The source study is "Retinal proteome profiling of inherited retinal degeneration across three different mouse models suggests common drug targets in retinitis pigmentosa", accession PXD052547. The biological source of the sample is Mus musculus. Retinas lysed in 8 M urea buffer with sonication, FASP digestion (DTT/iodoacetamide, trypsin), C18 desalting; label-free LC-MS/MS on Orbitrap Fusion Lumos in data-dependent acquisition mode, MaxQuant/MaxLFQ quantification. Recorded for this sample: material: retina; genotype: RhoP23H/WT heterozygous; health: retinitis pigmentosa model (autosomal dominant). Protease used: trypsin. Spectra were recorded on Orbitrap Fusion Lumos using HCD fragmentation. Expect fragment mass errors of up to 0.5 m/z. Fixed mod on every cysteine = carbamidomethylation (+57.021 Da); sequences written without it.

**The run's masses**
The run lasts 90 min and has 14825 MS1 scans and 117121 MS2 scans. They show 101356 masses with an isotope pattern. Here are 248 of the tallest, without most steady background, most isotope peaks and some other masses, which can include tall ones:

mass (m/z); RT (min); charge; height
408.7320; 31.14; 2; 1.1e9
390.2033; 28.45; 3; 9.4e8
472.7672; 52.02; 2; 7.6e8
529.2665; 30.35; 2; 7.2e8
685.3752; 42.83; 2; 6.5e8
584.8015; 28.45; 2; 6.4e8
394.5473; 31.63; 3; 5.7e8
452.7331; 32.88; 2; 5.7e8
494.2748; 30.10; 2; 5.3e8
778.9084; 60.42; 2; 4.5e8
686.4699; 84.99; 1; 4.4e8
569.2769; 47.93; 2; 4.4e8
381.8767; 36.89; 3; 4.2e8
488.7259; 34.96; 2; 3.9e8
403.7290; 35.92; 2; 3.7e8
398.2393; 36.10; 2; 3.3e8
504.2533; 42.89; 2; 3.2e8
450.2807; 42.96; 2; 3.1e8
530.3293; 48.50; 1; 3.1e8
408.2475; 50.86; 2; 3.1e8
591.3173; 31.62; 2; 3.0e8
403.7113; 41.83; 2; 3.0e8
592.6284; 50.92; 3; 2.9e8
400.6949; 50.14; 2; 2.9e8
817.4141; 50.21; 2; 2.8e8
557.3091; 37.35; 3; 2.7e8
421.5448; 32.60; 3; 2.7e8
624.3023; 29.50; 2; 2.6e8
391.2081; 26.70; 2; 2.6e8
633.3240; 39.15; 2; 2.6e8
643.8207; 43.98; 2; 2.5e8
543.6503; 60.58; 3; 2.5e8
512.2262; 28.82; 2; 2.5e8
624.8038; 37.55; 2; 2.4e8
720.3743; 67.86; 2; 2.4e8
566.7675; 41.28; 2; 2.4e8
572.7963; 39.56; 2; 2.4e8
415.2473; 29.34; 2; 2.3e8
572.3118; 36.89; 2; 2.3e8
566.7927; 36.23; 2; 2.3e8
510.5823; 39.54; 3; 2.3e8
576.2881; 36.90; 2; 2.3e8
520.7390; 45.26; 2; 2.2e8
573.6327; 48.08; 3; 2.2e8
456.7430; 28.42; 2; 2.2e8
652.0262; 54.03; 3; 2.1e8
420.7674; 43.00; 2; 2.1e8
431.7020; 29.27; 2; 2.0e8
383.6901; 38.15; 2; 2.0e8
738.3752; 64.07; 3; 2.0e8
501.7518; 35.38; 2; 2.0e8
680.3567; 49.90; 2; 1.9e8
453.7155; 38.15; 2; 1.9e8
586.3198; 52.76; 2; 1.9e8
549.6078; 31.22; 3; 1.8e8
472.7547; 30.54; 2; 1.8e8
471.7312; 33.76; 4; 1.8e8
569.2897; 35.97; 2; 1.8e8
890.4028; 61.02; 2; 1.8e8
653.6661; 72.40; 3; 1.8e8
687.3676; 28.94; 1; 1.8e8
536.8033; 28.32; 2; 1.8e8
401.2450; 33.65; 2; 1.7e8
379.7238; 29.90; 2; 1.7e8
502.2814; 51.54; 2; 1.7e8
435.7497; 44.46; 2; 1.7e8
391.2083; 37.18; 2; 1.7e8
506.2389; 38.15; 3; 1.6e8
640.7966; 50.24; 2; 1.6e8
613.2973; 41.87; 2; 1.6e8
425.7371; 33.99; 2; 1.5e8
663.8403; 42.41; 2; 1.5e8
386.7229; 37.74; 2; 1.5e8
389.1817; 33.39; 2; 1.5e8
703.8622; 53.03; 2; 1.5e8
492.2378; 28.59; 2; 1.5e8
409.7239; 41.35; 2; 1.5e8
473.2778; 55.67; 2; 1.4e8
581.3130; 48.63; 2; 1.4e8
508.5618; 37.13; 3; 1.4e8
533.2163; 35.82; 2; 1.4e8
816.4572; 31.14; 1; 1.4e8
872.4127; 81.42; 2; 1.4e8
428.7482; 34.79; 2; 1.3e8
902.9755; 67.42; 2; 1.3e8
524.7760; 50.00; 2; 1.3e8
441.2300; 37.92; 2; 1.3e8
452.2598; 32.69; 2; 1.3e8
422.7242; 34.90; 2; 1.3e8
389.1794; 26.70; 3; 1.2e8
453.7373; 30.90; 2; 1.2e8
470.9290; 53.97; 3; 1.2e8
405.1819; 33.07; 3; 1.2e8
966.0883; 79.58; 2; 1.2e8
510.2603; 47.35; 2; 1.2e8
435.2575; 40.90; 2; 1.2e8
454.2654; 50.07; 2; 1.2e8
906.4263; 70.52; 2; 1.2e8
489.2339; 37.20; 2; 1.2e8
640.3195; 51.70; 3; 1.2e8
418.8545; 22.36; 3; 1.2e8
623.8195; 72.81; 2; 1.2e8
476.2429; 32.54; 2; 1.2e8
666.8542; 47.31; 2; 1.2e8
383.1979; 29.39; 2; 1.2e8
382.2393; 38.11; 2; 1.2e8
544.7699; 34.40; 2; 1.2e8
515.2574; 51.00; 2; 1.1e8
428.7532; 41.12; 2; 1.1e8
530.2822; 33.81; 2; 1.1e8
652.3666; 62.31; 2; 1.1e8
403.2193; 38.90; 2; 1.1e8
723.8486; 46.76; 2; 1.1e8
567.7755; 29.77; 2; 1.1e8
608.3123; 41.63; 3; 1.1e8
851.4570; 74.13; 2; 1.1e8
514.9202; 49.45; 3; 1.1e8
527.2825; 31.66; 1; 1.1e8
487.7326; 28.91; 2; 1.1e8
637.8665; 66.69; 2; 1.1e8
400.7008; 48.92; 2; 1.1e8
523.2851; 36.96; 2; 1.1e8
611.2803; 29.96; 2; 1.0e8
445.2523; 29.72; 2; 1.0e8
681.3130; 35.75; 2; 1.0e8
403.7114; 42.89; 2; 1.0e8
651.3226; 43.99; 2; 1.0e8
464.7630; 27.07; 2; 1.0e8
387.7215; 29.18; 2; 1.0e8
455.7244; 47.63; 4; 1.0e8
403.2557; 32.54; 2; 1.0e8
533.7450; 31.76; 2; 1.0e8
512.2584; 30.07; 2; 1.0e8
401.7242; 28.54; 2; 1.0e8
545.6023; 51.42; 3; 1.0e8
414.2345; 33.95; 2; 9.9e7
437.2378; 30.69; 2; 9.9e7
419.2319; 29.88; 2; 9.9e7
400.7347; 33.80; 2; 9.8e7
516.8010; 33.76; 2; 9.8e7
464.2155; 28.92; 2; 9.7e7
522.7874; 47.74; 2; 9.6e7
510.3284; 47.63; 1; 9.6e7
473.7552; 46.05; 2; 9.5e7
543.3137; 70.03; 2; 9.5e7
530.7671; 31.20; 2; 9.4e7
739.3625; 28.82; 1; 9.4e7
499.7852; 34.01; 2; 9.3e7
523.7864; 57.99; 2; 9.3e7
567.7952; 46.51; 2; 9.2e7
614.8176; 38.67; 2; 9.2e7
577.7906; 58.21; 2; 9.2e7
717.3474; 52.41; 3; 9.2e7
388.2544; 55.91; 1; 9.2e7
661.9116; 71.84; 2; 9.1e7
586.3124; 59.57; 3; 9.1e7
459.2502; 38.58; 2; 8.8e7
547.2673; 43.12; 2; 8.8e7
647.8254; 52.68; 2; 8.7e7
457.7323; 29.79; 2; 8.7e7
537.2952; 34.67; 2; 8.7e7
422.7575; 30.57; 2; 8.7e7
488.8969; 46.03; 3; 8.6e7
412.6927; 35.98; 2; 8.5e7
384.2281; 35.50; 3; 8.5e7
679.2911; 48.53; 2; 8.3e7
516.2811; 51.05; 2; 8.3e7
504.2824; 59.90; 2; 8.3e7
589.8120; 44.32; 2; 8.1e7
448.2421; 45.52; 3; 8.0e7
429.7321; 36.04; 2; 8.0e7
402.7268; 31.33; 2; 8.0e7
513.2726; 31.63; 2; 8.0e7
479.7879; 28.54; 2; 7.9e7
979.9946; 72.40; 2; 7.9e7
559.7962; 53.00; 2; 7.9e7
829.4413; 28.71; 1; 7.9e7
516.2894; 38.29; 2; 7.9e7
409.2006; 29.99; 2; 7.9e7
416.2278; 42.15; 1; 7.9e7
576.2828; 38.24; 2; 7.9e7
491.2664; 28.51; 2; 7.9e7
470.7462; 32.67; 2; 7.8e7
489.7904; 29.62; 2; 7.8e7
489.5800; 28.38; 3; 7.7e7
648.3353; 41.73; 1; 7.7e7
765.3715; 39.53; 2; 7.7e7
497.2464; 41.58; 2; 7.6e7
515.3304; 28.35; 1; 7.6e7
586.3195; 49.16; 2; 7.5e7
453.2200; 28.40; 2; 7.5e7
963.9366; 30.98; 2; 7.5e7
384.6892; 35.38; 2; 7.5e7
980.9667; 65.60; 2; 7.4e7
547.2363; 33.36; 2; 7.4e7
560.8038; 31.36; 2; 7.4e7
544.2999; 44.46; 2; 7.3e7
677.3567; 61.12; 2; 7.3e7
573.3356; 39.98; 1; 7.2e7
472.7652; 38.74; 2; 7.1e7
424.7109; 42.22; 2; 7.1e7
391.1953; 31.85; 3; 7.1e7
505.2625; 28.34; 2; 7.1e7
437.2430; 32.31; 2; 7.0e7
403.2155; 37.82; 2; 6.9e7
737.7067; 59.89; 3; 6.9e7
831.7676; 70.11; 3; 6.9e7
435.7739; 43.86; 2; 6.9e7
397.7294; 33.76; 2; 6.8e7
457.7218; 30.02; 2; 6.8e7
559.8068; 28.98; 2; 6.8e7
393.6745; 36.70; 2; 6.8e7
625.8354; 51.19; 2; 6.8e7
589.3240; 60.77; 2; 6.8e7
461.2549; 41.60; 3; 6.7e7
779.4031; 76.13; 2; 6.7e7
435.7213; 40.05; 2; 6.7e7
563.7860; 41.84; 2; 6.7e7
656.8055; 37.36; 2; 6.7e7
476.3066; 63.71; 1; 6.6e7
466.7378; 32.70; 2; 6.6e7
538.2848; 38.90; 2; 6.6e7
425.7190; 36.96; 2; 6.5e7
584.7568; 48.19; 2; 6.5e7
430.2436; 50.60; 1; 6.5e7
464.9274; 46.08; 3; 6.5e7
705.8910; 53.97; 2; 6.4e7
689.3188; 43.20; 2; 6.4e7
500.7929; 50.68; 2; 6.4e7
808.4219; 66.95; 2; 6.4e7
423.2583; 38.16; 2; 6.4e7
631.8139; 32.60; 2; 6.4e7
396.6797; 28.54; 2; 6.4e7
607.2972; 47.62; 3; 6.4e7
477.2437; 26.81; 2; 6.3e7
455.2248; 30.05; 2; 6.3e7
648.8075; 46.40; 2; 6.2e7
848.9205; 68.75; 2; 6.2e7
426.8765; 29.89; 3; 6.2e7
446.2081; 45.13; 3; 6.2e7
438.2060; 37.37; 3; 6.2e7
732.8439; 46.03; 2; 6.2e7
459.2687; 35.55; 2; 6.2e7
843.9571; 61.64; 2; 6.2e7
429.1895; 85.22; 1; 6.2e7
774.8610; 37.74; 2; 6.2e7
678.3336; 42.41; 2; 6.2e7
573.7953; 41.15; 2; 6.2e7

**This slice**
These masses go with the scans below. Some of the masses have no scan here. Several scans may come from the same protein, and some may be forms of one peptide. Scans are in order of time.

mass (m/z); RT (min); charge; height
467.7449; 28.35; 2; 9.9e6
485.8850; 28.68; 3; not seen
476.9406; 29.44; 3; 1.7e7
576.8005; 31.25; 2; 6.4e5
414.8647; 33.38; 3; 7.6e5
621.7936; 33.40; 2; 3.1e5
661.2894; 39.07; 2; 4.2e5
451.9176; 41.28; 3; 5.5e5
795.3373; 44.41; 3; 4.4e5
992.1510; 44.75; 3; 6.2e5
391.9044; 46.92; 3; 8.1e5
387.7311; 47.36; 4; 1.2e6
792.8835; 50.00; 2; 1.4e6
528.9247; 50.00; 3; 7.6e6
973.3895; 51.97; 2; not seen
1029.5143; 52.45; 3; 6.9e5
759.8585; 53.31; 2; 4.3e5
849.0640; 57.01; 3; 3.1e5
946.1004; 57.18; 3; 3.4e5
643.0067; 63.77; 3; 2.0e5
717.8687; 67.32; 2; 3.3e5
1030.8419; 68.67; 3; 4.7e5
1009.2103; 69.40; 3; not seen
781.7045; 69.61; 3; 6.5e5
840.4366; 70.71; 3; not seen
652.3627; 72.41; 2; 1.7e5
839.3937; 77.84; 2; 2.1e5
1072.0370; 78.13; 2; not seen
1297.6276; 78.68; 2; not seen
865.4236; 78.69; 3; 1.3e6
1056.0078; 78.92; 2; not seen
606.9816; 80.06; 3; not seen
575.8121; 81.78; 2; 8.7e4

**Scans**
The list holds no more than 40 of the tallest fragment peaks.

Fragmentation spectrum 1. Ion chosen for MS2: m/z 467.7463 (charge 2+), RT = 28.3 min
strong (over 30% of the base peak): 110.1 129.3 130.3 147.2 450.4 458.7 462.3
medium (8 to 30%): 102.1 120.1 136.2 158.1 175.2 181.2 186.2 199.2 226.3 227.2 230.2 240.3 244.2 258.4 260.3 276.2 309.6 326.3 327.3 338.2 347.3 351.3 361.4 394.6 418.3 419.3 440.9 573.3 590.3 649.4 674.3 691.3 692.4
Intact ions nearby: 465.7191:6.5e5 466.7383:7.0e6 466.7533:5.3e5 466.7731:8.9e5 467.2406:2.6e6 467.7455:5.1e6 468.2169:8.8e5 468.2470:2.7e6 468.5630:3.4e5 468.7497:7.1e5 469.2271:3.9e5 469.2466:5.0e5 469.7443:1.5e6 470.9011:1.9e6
First choice: ENTQTTIK
Conf.: 98%
Assigned peaks: {"a_1": 102.1, "y_1-H2O": 129.3, "y_1": 147.2, "b_2": 244.2, "y_2": 260.3, "y_3": 361.4, "parent-H2O++": 458.7, "y_4": 462.3, "y_5": 590.3, "y_6": 691.3, "y_6 13C": 692.4}

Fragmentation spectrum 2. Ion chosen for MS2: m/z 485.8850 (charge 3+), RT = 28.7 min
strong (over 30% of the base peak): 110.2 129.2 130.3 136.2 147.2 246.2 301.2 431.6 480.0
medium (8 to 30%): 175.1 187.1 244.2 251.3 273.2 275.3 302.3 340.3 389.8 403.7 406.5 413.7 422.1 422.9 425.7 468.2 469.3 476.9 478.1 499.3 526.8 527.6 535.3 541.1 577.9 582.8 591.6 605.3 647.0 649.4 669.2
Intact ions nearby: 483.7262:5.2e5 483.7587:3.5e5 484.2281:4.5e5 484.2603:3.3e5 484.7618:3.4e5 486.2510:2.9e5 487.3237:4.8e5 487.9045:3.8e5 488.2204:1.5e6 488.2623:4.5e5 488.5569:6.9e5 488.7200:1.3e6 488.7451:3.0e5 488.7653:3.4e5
First choice: CNCQSHGIPASPK
Conf.: 75%
Assigned peaks: {"immonium H": 110.2, "y_1-H2O": 129.2, "y_1": 147.2, "y_2": 244.2, "b_2": 275.3, "y_8++": 403.7, "b_7++": 422.9, "parent-H2O+++": 480.0, "y_5": 499.3, "b_9++": 527.6, "y_11++": 591.6}

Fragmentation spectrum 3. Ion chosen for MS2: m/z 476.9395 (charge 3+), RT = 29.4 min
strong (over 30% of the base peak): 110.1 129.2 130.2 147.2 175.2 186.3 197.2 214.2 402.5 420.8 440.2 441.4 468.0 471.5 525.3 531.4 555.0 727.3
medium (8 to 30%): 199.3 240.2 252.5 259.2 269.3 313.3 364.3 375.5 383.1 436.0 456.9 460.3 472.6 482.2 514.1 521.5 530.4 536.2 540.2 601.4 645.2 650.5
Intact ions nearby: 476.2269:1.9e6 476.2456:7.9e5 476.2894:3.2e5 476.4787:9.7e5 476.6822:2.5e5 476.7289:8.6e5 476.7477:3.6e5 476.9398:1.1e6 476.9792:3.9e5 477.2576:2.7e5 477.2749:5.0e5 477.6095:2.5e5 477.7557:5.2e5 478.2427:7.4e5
First choice: QENIELGEKLKK
Conf.: 75%
Not ruled out: KVNVVEQEKIDK (10%)
The evidence is split between these peptides.
Assigned peaks (first sequence): {"y_1-H2O": 129.2, "y_1": 147.2, "b_2-H2O": 240.2, "b_6++": 364.3, "b_9++": 521.5, "y_5": 645.2, "b_6": 727.3}

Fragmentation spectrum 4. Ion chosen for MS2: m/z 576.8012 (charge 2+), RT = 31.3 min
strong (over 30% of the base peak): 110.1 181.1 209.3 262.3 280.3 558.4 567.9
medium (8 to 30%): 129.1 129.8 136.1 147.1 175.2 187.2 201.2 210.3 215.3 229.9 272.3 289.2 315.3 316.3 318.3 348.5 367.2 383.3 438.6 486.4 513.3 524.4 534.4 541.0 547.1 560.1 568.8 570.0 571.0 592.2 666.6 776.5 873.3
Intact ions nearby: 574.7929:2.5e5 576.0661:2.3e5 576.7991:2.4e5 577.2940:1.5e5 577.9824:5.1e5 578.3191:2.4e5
First choice: HAAPGTAFPQR
Conf.: 99%
Assigned peaks: {"y_1": 175.2, "a_2": 181.1, "b_2": 209.3, "b_3-H2O": 262.3, "b_3": 280.3, "y_3-NH3": 383.3, "parent-H2O++": 567.9, "y_7": 776.5, "y_8": 873.3}

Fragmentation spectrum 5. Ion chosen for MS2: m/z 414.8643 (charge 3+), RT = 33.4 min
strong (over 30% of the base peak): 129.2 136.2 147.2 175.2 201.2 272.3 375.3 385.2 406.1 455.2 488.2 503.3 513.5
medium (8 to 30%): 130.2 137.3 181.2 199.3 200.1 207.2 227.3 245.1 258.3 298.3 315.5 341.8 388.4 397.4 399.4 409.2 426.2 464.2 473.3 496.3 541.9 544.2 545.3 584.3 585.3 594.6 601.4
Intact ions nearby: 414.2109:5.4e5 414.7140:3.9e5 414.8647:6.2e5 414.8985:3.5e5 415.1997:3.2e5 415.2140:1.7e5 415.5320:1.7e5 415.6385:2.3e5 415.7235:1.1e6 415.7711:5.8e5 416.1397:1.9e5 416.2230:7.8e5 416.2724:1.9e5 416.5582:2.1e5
First choice: CGVEDHVEAVK
Conf.: 99%
Assigned peaks: {"y_1-H2O": 129.2, "y_1": 147.2, "b_5-H2O++": 272.3, "y_6++": 341.8, "y_7++ or b_7++": 399.4, "parent-H2O+++": 409.2, "y_9++": 513.5, "y_10++": 541.9}

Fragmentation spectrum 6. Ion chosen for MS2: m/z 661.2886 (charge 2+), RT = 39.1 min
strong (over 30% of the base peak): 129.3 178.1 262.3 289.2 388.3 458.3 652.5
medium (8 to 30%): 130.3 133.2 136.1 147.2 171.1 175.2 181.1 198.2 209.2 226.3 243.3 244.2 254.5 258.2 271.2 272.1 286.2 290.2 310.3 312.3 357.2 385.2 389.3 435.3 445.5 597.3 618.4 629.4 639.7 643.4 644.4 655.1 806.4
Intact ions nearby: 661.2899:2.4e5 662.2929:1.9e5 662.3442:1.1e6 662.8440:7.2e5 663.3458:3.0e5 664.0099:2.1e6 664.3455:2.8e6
First choice: CQVGAGMCPVDK
Conf.: 99%
Assigned peaks: {"y_1-H2O": 129.3, "a_1": 133.2, "y_1": 147.2, "y_2": 262.3, "b_2-H2O": 271.2, "b_2-NH3": 272.1, "b_2": 289.2, "b_3": 388.3, "b_3 13C": 389.3, "y_4": 458.3, "y_5": 618.4, "parent-H2O++": 652.5, "y_7": 806.4}

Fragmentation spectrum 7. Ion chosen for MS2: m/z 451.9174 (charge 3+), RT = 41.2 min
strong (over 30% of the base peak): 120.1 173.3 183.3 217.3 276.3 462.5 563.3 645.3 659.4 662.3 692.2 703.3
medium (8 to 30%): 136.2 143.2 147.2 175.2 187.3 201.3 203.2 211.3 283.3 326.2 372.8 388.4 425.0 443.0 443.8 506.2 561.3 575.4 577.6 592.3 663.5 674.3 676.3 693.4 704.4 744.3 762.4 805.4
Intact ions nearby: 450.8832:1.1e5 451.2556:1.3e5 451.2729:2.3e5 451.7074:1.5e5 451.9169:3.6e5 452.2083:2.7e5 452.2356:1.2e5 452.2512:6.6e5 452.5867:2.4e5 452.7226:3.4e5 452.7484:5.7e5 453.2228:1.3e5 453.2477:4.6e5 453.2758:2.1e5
First choice: GGHPLSKITGNSGK picked at isotope +1
Conf.: 85%
Assigned peaks: {"y_1": 147.2, "b_4++": 175.2, "y_2-NH3": 187.3, "y_4-NH3": 388.4, "y_5 or b_5": 462.5, "y_6": 563.3, "b_12++": 575.4}

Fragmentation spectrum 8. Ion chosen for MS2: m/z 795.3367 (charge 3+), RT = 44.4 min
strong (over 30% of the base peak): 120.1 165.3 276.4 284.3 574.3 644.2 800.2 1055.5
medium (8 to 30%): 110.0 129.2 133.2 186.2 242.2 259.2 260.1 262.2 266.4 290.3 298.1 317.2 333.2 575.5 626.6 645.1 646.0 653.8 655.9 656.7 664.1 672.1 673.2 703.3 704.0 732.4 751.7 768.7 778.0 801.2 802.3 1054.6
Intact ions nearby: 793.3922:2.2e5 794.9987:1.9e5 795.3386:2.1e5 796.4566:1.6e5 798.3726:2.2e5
First choice: FQGPTCETCQTCLGVCAEHK picked at isotope +1
Conf.: 85%
Assigned peaks: {"immonium H": 110.0, "immonium F": 120.1, "y_1-H2O": 129.2, "b_2-NH3": 259.2, "b_5++ or y_2-H2O": 266.4, "b_2": 276.4, "y_2": 284.3, "b_3": 333.2, "y_5": 644.2, "b_11++": 655.9, "b_6-H2O": 673.2, "y_7": 800.2, "y_7 13C": 801.2, "y_18++": 1054.6, "y_9-H2O": 1055.5}

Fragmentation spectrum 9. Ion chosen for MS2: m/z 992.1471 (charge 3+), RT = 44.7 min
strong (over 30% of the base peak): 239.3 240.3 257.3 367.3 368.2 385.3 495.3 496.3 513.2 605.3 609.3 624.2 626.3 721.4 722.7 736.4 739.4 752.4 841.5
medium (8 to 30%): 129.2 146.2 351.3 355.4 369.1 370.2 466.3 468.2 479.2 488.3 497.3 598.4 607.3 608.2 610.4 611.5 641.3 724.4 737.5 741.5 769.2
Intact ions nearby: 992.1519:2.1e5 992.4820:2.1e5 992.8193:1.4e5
First choice: QQQQLLIQQQQQQQQQQPQQNHMS picked at isotope +1
Conf.: 20%
Not ruled out: QQQQLLIQQQQQ[+0.9840]QQQQQPQQNHMS (10%); QQQQLLIQQQQ[+0.9840]QQQQQQPQQNHMS (5%); QQQQLLIQQQ[+0.9840]QQQQQQQPQQNHMS (5%)
Assigned peaks (first sequence): {"b_2": 257.3, "b_3": 385.3, "y_4": 488.3, "b_4-H2O": 495.3, "b_4": 513.2, "a_5 or y_5-H2O": 598.4, "b_5": 626.3, "b_6": 739.4, "y_12++": 741.5, "y_7": 841.5}

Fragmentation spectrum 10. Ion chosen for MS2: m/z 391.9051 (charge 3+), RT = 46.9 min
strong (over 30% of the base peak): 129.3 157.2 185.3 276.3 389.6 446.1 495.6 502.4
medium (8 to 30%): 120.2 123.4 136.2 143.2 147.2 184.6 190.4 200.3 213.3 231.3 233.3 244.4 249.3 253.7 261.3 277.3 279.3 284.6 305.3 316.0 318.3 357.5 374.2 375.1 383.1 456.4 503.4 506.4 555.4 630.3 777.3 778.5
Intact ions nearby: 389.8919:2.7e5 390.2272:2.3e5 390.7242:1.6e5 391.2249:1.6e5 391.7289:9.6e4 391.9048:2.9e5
First choice: ALVLFKPETR
Conf.: 99%
Assigned peaks: {"immonium F": 120.2, "a_2 or y_1-H2O": 157.2, "b_2": 185.3, "y_2": 276.3, "y_5++": 316.0, "y_6++": 389.6, "y_7++": 446.1, "y_8++": 495.6, "y_4": 502.4, "y_4 13C": 503.4, "y_5": 630.3}

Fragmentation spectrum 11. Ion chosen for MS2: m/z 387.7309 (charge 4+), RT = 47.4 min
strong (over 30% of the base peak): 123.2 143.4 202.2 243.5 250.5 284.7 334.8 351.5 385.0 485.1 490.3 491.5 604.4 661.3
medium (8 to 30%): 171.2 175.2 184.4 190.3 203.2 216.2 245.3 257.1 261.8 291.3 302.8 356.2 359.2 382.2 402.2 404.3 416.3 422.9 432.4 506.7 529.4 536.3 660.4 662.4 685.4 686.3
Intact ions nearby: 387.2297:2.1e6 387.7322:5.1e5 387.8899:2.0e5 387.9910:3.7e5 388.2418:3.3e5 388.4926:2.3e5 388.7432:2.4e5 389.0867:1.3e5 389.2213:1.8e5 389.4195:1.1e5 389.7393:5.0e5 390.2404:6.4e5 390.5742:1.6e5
First choice: QVKPLPAPLDGQ[+0.9840]RK
Conf.: 40%
Not ruled out: QVKPLPAPLDGQR[+0.9840]K (20%)
The site of the modification is ambiguous.
Assigned peaks (first sequence): {"y_4++": 245.3, "y_5++": 302.8, "b_3": 356.2, "b_8++": 416.3, "y_3": 432.4, "y_9++": 491.5, "y_5": 604.4, "y_12++": 661.3}

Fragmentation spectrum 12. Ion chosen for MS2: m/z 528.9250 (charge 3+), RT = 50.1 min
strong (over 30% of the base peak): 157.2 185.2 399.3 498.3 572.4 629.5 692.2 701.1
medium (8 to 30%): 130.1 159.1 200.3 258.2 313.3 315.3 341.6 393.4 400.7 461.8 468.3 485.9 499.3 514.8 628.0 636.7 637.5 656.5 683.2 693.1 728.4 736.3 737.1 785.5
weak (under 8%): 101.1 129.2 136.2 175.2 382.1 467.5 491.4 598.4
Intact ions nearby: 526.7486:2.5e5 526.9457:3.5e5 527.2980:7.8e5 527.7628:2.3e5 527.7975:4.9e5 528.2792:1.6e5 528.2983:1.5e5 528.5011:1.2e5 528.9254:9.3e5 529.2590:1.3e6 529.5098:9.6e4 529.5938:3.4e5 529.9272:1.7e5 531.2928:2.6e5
First choice: LAQEN[+0.9840]GWGVMVSHR
Conf.: 90%
Assigned peaks: {"immonium W": 159.1, "y_1": 175.2, "b_2": 185.2, "y_3++": 200.3, "b_3": 313.3, "y_5++": 315.3, "y_10+++": 382.1, "y_7++": 393.4, "y_3": 399.3, "b_7++": 400.7, "y_13+++": 491.4, "y_4": 498.3, "y_4 13C": 499.3, "y_9++": 514.8, "y_10++": 572.4, "y_11-H2O++": 628.0, "y_5": 629.5, "b_12++": 637.5, "y_12++": 701.1, "y_6": 728.4, "y_13++": 736.3, "y_7": 785.5}

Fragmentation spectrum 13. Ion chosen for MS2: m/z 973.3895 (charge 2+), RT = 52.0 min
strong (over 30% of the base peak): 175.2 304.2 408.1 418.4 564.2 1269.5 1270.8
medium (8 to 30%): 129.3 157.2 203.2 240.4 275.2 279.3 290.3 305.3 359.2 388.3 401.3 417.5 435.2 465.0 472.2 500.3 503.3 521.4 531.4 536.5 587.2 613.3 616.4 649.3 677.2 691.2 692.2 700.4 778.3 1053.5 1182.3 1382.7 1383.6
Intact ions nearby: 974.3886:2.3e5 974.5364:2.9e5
First choice: GVM[+15.9949]MELSEDCSCIQDR
Conf.: 90%
Not ruled out: GVMM[+15.9949]ELSEDCSCIQDR (5%)
The site of the modification is ambiguous.
Assigned peaks (first sequence): {"a_2": 129.3, "b_2": 157.2, "y_1": 175.2, "y_2": 290.3, "b_3": 304.2, "y_3-NH3": 401.3, "y_3": 418.4, "b_4": 435.2, "y_4": 531.4, "a_5": 536.5, "b_5": 564.2, "a_6": 649.3, "b_6": 677.2, "y_5": 691.2, "y_6": 778.3, "y_8": 1053.5, "y_9": 1182.3, "y_10": 1269.5, "y_11": 1382.7}

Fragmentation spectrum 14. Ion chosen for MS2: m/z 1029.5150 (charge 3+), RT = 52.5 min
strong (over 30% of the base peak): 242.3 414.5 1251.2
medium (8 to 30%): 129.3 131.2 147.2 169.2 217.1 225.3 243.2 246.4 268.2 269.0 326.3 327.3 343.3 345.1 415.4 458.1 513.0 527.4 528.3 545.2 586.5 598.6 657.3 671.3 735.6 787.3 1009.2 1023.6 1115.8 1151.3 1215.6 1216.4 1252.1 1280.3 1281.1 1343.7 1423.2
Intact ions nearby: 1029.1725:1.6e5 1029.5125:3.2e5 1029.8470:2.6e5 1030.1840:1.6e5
First choice: LQTDQAEASKPTWGTQ[+0.9840]GDFSTTHALPAVK
Conf.: 65%
Not ruled out: LQTDQAEASKPTWGTQGDFSTTHALPAVK picked at isotope +1 (25%)
The 1 Da shift has two readings: isotope or deamidation.
Assigned peaks (first sequence): {"y_1-H2O": 129.3, "y_1": 147.2, "b_2-NH3": 225.3, "b_2": 242.3, "y_2": 246.4, "b_3-NH3": 326.3, "b_3": 343.3, "y_4": 414.5, "y_4 13C": 415.4, "y_10++": 513.0, "y_5": 527.4, "y_5 13C": 528.3, "b_5 or y_11++": 586.5, "y_6": 598.6, "b_6": 657.3, "y_7": 735.6, "y_21++": 1115.8, "y_22++": 1151.3, "y_23++": 1215.6, "y_24++": 1251.2, "b_24++": 1281.1, "y_13": 1343.7, "y_27++": 1423.2}

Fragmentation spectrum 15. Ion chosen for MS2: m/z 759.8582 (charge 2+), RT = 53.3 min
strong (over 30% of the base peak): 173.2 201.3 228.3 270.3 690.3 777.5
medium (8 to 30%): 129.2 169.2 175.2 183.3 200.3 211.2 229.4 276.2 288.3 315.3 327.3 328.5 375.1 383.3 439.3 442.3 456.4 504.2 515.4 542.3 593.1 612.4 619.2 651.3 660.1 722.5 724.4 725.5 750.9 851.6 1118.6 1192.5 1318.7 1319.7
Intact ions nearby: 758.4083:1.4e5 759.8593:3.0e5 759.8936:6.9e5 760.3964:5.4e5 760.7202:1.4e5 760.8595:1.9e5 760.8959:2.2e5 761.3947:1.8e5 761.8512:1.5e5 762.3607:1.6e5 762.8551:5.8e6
First choice: LNVEVIEECEER
Conf.: 99%
Assigned peaks: {"y_1": 175.2, "a_2": 200.3, "b_2-NH3": 211.2, "b_2": 228.3, "b_3": 327.3, "b_4-NH3": 439.3, "b_4": 456.4, "y_5": 722.5, "parent-H2O++": 750.9, "y_6": 851.6, "y_9": 1192.5}

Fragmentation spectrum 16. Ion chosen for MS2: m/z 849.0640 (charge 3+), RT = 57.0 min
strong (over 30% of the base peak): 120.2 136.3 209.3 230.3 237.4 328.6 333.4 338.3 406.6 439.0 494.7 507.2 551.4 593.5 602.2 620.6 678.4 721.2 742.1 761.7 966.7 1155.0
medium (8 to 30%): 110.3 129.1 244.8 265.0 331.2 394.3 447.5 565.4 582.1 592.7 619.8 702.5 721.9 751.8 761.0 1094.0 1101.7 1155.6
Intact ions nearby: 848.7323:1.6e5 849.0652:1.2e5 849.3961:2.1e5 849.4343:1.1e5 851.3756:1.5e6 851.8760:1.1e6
First choice: HVTEDCVFIYCQVGDKPYWK picked at isotope +1
Conf.: 90%
Assigned peaks: {"immonium F": 120.2, "y_1-H2O": 129.1, "immonium Y": 136.3, "a_2": 209.3, "b_2": 237.4, "y_2": 333.4, "b_3": 338.3, "y_7++": 447.5, "b_8++": 494.7, "b_9++": 551.4, "y_4": 593.5, "y_5": 721.2, "b_9": 1101.7, "y_18++": 1155.0}

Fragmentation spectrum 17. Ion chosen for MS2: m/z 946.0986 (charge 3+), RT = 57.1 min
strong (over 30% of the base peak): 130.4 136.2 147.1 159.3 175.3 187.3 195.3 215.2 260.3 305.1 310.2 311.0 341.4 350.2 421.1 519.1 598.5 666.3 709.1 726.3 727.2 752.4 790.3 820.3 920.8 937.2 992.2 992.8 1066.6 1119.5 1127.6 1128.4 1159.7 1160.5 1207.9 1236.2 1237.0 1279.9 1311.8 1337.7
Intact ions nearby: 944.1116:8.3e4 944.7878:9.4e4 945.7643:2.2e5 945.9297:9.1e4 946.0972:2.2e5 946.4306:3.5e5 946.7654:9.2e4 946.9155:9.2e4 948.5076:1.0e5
First choice: VDSGCWM[+15.9949]LYERPNYQ[+0.9840]GHQYFLR
Conf.: 35%
Not ruled out: VDSGCWM[+15.9949]LYERPN[+0.9840]YQGHQYFLR (30%); VDSGCWM[+15.9949]LYERPNYQGHQYFLR picked at isotope +1 (15%)
Assigned peaks (first sequence): {"immonium Y": 136.2, "y_1": 175.3, "b_5": 519.1, "y_4": 598.5, "y_5": 726.3, "y_12++": 790.3, "y_15++": 992.8, "y_16++": 1066.6, "y_17++": 1159.7, "y_20++": 1311.8}

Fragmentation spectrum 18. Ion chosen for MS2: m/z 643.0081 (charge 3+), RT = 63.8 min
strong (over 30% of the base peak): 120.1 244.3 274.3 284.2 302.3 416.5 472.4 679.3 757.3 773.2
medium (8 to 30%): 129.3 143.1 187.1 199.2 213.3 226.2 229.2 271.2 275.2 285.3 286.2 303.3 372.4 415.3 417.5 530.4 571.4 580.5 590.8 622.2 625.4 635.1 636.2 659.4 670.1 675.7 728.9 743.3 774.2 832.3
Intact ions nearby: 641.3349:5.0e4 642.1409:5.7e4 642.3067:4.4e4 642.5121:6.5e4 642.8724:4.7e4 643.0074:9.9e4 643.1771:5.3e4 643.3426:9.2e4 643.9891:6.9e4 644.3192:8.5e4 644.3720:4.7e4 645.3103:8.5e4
First choice: DWLGVGGPVLTPPQEHPK
Conf.: 90%
Assigned peaks: {"y_1-H2O": 129.3, "y_2": 244.3, "a_2": 274.3, "b_2-H2O": 284.2, "b_2": 302.3, "b_3": 415.3, "b_4": 472.4, "b_5": 571.4, "y_11++": 622.2, "y_13-H2O++": 670.1, "y_13++": 679.3, "y_14++": 728.9, "y_15++": 757.3}

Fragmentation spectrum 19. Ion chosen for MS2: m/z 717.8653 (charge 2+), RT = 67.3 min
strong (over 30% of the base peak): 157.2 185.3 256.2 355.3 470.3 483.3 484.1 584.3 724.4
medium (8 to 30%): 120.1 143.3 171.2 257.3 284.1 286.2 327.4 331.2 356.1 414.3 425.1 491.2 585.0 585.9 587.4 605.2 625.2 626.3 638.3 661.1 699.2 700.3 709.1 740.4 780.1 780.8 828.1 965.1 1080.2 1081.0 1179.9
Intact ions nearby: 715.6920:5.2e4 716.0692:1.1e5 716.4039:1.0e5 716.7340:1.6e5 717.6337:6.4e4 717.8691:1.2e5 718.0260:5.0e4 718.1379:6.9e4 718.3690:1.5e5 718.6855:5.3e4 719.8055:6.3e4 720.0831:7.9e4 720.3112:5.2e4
First choice: ALAVDPTEFACLK
Conf.: 99%
Assigned peaks: {"immonium F": 120.1, "a_2": 157.2, "b_2": 185.3, "b_3": 256.2, "a_4": 327.4, "b_4": 355.3, "b_5": 470.3, "y_8++": 483.3, "y_4": 491.2, "y_5": 638.3, "parent-H2O++": 709.1}

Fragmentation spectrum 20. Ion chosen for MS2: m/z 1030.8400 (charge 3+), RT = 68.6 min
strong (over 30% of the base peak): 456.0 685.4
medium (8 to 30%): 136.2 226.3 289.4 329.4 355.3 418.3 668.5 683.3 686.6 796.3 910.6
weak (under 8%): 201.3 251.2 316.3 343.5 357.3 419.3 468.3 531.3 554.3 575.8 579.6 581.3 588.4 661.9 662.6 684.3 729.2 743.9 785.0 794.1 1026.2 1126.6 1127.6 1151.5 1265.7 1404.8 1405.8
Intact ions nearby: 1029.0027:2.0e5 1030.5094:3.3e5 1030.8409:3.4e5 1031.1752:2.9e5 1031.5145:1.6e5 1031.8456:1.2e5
First choice: KAEPQELLQLDGYTVDYTDPQPGLEGGR picked at isotope +1
Conf.: 85%
Assigned peaks: {"immonium Y": 136.2, "y_3": 289.4, "b_3": 329.4, "y_7++": 343.5, "y_4": 418.3, "y_4 13C": 419.3, "y_9++": 456.0, "y_5": 531.3, "b_5": 554.3, "b_10++": 575.8, "y_6": 588.4, "b_12++": 661.9, "y_7-NH3": 668.5, "b_6": 683.3, "y_7": 685.4, "b_14-H2O++": 785.0, "b_7 or y_8-NH3": 796.3, "y_9": 910.6, "y_11": 1126.6, "y_11 13C": 1127.6, "b_11": 1265.7, "y_13": 1404.8, "y_13 13C": 1405.8}

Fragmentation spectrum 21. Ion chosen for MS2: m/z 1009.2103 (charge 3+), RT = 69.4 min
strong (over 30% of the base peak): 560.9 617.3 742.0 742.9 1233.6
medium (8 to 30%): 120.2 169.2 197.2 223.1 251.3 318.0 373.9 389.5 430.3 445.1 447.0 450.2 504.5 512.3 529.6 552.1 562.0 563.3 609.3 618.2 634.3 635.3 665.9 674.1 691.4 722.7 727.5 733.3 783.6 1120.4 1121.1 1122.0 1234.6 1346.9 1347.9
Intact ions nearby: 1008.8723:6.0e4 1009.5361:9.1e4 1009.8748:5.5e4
First choice: HIAQLAGNSDLILPVPAFNVINGGSHAGNK picked at isotope +1
Conf.: 85%
Assigned peaks: {"immonium F": 120.2, "a_2": 223.1, "b_2": 251.3, "y_3": 318.0, "b_9++": 447.0, "b_4": 450.2, "b_10++": 504.5, "b_11++": 560.9, "b_5": 563.3, "b_12++ or b_6-NH3": 617.3, "b_6": 634.3, "b_6 13C": 635.3, "b_13++": 674.1, "b_7": 691.4, "b_14++": 722.7, "y_8": 727.5, "y_15++": 742.0, "b_11": 1120.4, "b_12": 1233.6, "b_12 13C": 1234.6, "b_13": 1346.9, "b_13 13C": 1347.9}

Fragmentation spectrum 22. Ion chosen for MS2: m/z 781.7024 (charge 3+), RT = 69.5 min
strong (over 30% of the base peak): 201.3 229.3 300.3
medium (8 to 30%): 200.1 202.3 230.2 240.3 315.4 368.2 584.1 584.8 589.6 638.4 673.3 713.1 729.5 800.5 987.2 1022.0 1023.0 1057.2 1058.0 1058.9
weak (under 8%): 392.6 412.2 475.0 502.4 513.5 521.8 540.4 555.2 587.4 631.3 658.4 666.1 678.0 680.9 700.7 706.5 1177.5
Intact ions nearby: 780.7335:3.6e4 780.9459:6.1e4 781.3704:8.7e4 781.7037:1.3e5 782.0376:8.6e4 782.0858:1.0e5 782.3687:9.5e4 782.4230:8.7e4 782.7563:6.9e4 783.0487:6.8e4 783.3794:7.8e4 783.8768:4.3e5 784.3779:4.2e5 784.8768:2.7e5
First choice: DIAAGDFIEHAEFSGNLYGTSK picked at isotope +1
Conf.: 35%
Not ruled out: DIAAGDFIEHAEFSGN[+0.9840]LYGTSK (20%)
The 1 Da shift has two readings: isotope or deamidation.
Assigned peaks (first sequence): {"a_2": 201.3, "b_2": 229.3, "b_3": 300.3, "y_5": 555.2, "y_19++": 1022.0, "y_20++": 1058.0}

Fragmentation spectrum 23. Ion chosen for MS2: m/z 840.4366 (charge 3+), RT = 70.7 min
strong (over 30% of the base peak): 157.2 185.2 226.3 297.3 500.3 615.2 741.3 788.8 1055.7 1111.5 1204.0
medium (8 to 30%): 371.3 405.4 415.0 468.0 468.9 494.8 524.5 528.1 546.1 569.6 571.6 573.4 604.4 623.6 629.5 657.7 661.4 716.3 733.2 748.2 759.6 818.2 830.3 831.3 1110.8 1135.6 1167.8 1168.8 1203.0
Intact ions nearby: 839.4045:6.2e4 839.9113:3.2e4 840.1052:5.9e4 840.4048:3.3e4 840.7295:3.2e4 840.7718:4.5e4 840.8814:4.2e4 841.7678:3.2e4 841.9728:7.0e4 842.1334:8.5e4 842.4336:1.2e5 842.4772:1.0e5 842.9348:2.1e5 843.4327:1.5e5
First choice: SPNPSLLHLCGSLAQLACVEPVR picked at isotope +1
Conf.: 50%
Assigned peaks: {"a_2 or y_1-H2O": 157.2, "b_2": 185.2, "y_3": 371.3, "y_4": 500.3, "y_16+++": 604.4, "b_12-H2O++": 623.6, "y_6": 759.6, "b_15++": 788.8, "y_7": 830.3, "y_20++": 1110.8, "y_21++": 1167.8}

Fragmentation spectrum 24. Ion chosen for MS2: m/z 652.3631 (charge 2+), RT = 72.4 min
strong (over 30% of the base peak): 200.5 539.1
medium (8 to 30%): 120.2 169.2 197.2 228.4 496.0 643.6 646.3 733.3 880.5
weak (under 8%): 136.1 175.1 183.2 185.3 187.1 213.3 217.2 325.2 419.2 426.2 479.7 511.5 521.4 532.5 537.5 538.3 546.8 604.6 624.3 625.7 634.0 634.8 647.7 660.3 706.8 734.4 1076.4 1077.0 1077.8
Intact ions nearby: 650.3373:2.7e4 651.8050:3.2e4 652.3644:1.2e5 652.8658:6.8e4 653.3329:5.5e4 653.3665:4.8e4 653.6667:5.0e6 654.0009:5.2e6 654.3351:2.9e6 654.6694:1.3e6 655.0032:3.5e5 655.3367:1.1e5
First choice: NLPVFSNLPFR
Conf.: 99%
Assigned peaks: {"immonium F": 120.2, "y_1": 175.1, "a_2": 200.5, "b_2": 228.4, "b_3": 325.2, "y_3": 419.2, "y_4": 532.5, "y_9++": 539.1, "parent-H2O++": 643.6, "y_5": 646.3, "y_6": 733.3, "y_6 13C": 734.4, "y_7": 880.5}

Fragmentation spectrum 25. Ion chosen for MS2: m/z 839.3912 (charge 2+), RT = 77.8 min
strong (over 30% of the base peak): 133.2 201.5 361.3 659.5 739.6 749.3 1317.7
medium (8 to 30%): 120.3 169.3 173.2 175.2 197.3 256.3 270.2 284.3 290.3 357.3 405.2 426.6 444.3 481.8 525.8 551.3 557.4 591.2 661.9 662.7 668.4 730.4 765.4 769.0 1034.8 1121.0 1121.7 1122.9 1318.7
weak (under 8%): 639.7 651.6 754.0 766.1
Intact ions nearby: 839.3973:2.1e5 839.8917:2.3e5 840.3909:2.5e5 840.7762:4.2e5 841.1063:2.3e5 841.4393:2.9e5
First choice: SLCPVSWVSAWDDR
Conf.: 99%
Assigned peaks: {"a_2": 173.2, "y_1": 175.2, "b_2": 201.5, "y_2": 290.3, "b_3": 361.3, "y_3": 405.2, "b_5": 557.4, "y_4": 591.2, "y_11++": 659.5, "y_12-H2O++": 730.4, "y_12++": 739.6, "y_6": 749.3, "y_9": 1121.7, "y_9 13C": 1122.9, "y_11": 1317.7, "y_11 13C": 1318.7}

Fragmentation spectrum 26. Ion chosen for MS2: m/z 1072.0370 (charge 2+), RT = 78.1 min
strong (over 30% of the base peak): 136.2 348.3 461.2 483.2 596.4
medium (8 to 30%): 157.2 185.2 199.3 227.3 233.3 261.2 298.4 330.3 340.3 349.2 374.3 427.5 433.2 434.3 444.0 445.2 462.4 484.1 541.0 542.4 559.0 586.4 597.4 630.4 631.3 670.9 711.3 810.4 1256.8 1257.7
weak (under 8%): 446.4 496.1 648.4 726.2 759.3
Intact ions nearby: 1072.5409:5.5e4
First choice: SPYLPAEEDALFVDLPGGPR
Conf.: 90%
Assigned peaks: {"immonium Y": 136.2, "a_2 or y_1-H2O": 157.2, "b_2": 185.2, "b_3": 348.3, "a_4": 433.2, "b_4": 461.2, "b_4 13C": 462.4, "y_5": 483.2, "y_6": 596.4, "y_6 13C": 597.4, "y_7": 711.3, "y_8": 810.4, "y_12": 1256.8}

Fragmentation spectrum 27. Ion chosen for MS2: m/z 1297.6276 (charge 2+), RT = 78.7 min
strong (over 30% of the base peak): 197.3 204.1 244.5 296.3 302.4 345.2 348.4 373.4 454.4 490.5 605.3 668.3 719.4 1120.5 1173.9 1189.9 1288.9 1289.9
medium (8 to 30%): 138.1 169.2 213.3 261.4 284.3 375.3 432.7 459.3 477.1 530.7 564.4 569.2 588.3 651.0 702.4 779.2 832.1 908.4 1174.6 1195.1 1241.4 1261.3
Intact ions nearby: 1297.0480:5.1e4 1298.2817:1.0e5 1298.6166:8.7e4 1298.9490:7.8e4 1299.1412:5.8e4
First choice: TDMESSKEPGLFDLVIINDDLDK
Conf.: 99%
Assigned peaks: {"b_3": 348.4, "y_3": 375.3, "b_4-H2O": 459.3, "b_4": 477.1, "y_4": 490.5, "b_5": 564.4, "y_5-NH3 or b_11++": 588.3, "y_5": 605.3, "b_6": 651.0, "y_6-NH3": 702.4, "y_6": 719.4, "b_7": 779.2, "y_7": 832.1, "b_8": 908.4, "y_21++": 1189.9, "parent-H2O++": 1288.9}

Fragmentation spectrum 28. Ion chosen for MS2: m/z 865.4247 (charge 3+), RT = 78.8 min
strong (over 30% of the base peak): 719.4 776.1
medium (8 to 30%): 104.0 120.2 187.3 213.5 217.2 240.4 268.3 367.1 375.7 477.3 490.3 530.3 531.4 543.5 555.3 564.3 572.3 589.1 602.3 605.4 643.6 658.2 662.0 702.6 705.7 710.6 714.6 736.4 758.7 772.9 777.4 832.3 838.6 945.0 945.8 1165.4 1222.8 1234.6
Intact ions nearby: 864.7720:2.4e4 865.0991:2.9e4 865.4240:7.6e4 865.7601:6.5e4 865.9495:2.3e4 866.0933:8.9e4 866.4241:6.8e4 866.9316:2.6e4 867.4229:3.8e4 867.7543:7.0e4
Same neutral mass as scan 27, in a different charge state and at about the same time. The peaks in common include that scan's b_4, b_5, y_4, y_5 and y_6.
First choice: TDMESSKEPGLFDLVIINDDLDK
Conf.: 99%
Assigned peaks: {"immonium M": 104.0, "immonium F": 120.2, "b_2": 217.2, "b_4": 477.3, "y_4": 490.3, "b_5": 564.3, "y_5": 605.4, "b_12++": 662.0, "y_12++ or b_13-H2O++": 710.6, "y_6": 719.4, "b_14++": 776.1}

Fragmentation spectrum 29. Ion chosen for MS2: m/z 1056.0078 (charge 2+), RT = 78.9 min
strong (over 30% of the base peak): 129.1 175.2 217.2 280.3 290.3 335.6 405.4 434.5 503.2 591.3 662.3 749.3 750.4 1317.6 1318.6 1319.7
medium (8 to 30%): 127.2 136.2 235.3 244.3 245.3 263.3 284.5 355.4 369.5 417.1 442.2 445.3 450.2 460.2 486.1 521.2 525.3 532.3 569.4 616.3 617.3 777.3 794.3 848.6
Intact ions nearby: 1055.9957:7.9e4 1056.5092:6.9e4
Compared with scan 25, the neutral mass is about 433.23 Da heavier. Recurring here: that scan's y_1, y_2, y_3, y_4, y_6 and y_11. Shifted by that mass: scan 25's b_3 to 794.3 (b_6 here).
First choice: VYK[+43.0058]SLCPVSWVSAWDDR
Conf.: 90%
Assigned peaks: {"immonium Y": 136.2, "y_1": 175.2, "a_2": 235.3, "b_2-H2O": 245.3, "b_2": 263.3, "y_2": 290.3, "y_3": 405.4, "b_3-NH3": 417.1, "b_3": 434.5, "b_4-H2O": 503.2, "b_4": 521.2, "y_4": 591.3, "b_5-H2O": 616.3, "b_5-NH3": 617.3, "y_5": 662.3, "y_6": 749.3, "y_6 13C": 750.4, "b_6-NH3": 777.3, "b_6": 794.3, "y_7": 848.6, "y_11": 1317.6, "y_11 13C": 1318.6}

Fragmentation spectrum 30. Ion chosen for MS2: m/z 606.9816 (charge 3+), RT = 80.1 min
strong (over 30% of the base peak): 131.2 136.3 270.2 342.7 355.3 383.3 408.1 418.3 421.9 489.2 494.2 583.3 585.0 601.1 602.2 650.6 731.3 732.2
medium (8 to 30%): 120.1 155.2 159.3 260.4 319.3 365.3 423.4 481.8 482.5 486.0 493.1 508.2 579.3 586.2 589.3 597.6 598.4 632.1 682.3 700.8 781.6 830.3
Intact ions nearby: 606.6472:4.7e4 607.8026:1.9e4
First choice: SATIYNPIIYVFM[+15.9949]NR picked at isotope +1
Conf.: 65%
Assigned peaks: {"immonium F": 120.1, "a_2": 131.2, "immonium Y": 136.3, "b_2": 159.3, "b_7-H2O++": 365.3, "y_3-H2O": 418.3, "b_8-H2O++": 421.9, "y_6++": 423.4, "a_5": 508.2, "y_4": 583.3, "y_9++": 585.0, "parent-H2O+++": 601.1, "y_5": 682.3, "y_13++": 830.3}

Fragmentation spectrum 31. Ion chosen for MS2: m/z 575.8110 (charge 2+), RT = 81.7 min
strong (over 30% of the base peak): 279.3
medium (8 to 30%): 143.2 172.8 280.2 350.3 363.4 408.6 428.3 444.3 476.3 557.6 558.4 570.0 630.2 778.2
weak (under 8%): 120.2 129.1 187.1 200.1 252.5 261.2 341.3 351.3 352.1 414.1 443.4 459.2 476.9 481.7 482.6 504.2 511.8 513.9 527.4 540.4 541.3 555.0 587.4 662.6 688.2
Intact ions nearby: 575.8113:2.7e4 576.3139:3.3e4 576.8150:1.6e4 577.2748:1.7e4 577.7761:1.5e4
First choice: ATPASILFAPY
Conf.: 99%
Assigned peaks: {"immonium F": 120.2, "y_2-H2O": 261.2, "y_2": 279.3, "b_4": 341.3, "y_3": 350.3, "b_5": 428.3, "b_6": 541.3}

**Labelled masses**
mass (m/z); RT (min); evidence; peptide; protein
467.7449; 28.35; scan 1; ENTQTTIK; Hnrnpk
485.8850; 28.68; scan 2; CNCQSHGIPASPK (uncertain); Itgb1, if the peptide is right
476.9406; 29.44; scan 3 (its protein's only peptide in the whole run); QENIELGEKLKK (uncertain); Txlng, if the peptide is right (rests on one peptide)
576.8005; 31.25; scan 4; HAAPGTAFPQR; Ccdc117
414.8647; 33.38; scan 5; CGVEDHVEAVK; Aarsd1
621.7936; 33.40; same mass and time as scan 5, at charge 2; CGVEDHVEAVK; Aarsd1
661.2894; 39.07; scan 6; CQVGAGMCPVDK; Nr2e3
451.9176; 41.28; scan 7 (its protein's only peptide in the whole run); GGHPLSKITGNSGK picked at isotope +1; Ccs (rests on one peptide)
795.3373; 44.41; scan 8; FQGPTCETCQTCLGVCAEHK picked at isotope +1; Itgb1
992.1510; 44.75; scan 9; QQQQLLIQQQQQQQQQQPQQNHMS picked at isotope +1 (only a guess); Lin7a, if the peptide is right
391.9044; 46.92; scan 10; ALVLFKPETR; Nr2e3
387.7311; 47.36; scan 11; QVKPLPAPLDGQ[+0.9840]RK (only a guess); Prpf31, if the peptide is right
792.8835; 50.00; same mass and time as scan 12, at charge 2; LAQEN[+0.9840]GWGVMVSHR; Eno2
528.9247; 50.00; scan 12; LAQEN[+0.9840]GWGVMVSHR; Eno2
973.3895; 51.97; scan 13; GVM[+15.9949]MELSEDCSCIQDR (site uncertain); Crygc
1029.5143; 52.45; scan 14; LQTDQAEASKPTWGTQ[+0.9840]GDFSTTHALPAVK (uncertain); Cadps
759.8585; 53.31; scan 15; LNVEVIEECEER; Pde6c
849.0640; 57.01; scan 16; HVTEDCVFIYCQVGDKPYWK picked at isotope +1; Txndc17
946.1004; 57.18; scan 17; VDSGCWM[+15.9949]LYERPNYQ[+0.9840]GHQYFLR (only a guess); Crygc (or a close relative), if the peptide is right
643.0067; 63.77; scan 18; DWLGVGGPVLTPPQEHPK; Smug1
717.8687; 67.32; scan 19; ALAVDPTEFACLK; Nr2e3
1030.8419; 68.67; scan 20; KAEPQELLQLDGYTVDYTDPQPGLEGGR picked at isotope +1; Cadps
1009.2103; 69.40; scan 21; HIAQLAGNSDLILPVPAFNVINGGSHAGNK picked at isotope +1; Eno2
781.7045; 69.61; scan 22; DIAAGDFIEHAEFSGNLYGTSK picked at isotope +1 (only a guess); Guk1, if the peptide is right
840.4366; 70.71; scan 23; SPNPSLLHLCGSLAQLACVEPVR picked at isotope +1 (uncertain); Ubr4, if the peptide is right
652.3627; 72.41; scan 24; NLPVFSNLPFR; Nr2e3
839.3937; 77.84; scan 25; SLCPVSWVSAWDDR; Cox6b1
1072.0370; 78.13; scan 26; SPYLPAEEDALFVDLPGGPR; Plekha7
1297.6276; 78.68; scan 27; TDMESSKEPGLFDLVIINDDLDK; Guk1
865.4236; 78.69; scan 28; TDMESSKEPGLFDLVIINDDLDK; Guk1
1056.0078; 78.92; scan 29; VYK[+43.0058]SLCPVSWVSAWDDR; Cox6b1
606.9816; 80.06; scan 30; SATIYNPIIYVFM[+15.9949]NR picked at isotope +1 (uncertain); Opn1mw, if the peptide is right
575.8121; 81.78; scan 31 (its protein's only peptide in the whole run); ATPASILFAPY; Znf385b (rests on one peptide)

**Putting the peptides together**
- Scans 6, 10, 19 and 24: 4 peptides of Photoreceptor-specific nuclear receptor (Nr2e3, Q9QXZ7). These scans cover residues 76-87, 224-234 and 297-319 of its 395 residues.
- Scans 12 and 21: 2 peptides of Gamma-enolase (Eno2, P17183). These scans cover residues 133-162 and 359-372 of its 434 residues.
- Scans 14 and 20: 2 peptides of Calcium-dependent secretion activator 1 (Cadps, Q80TJ1). These scans cover residues 429-457 and 561-588 of its 1355 residues.
- Scans 25 and 29: 2 peptides of Cytochrome c oxidase subunit 6B1 (Cox6b1, P56391). These scans cover residues 60-76 of its 86 residues.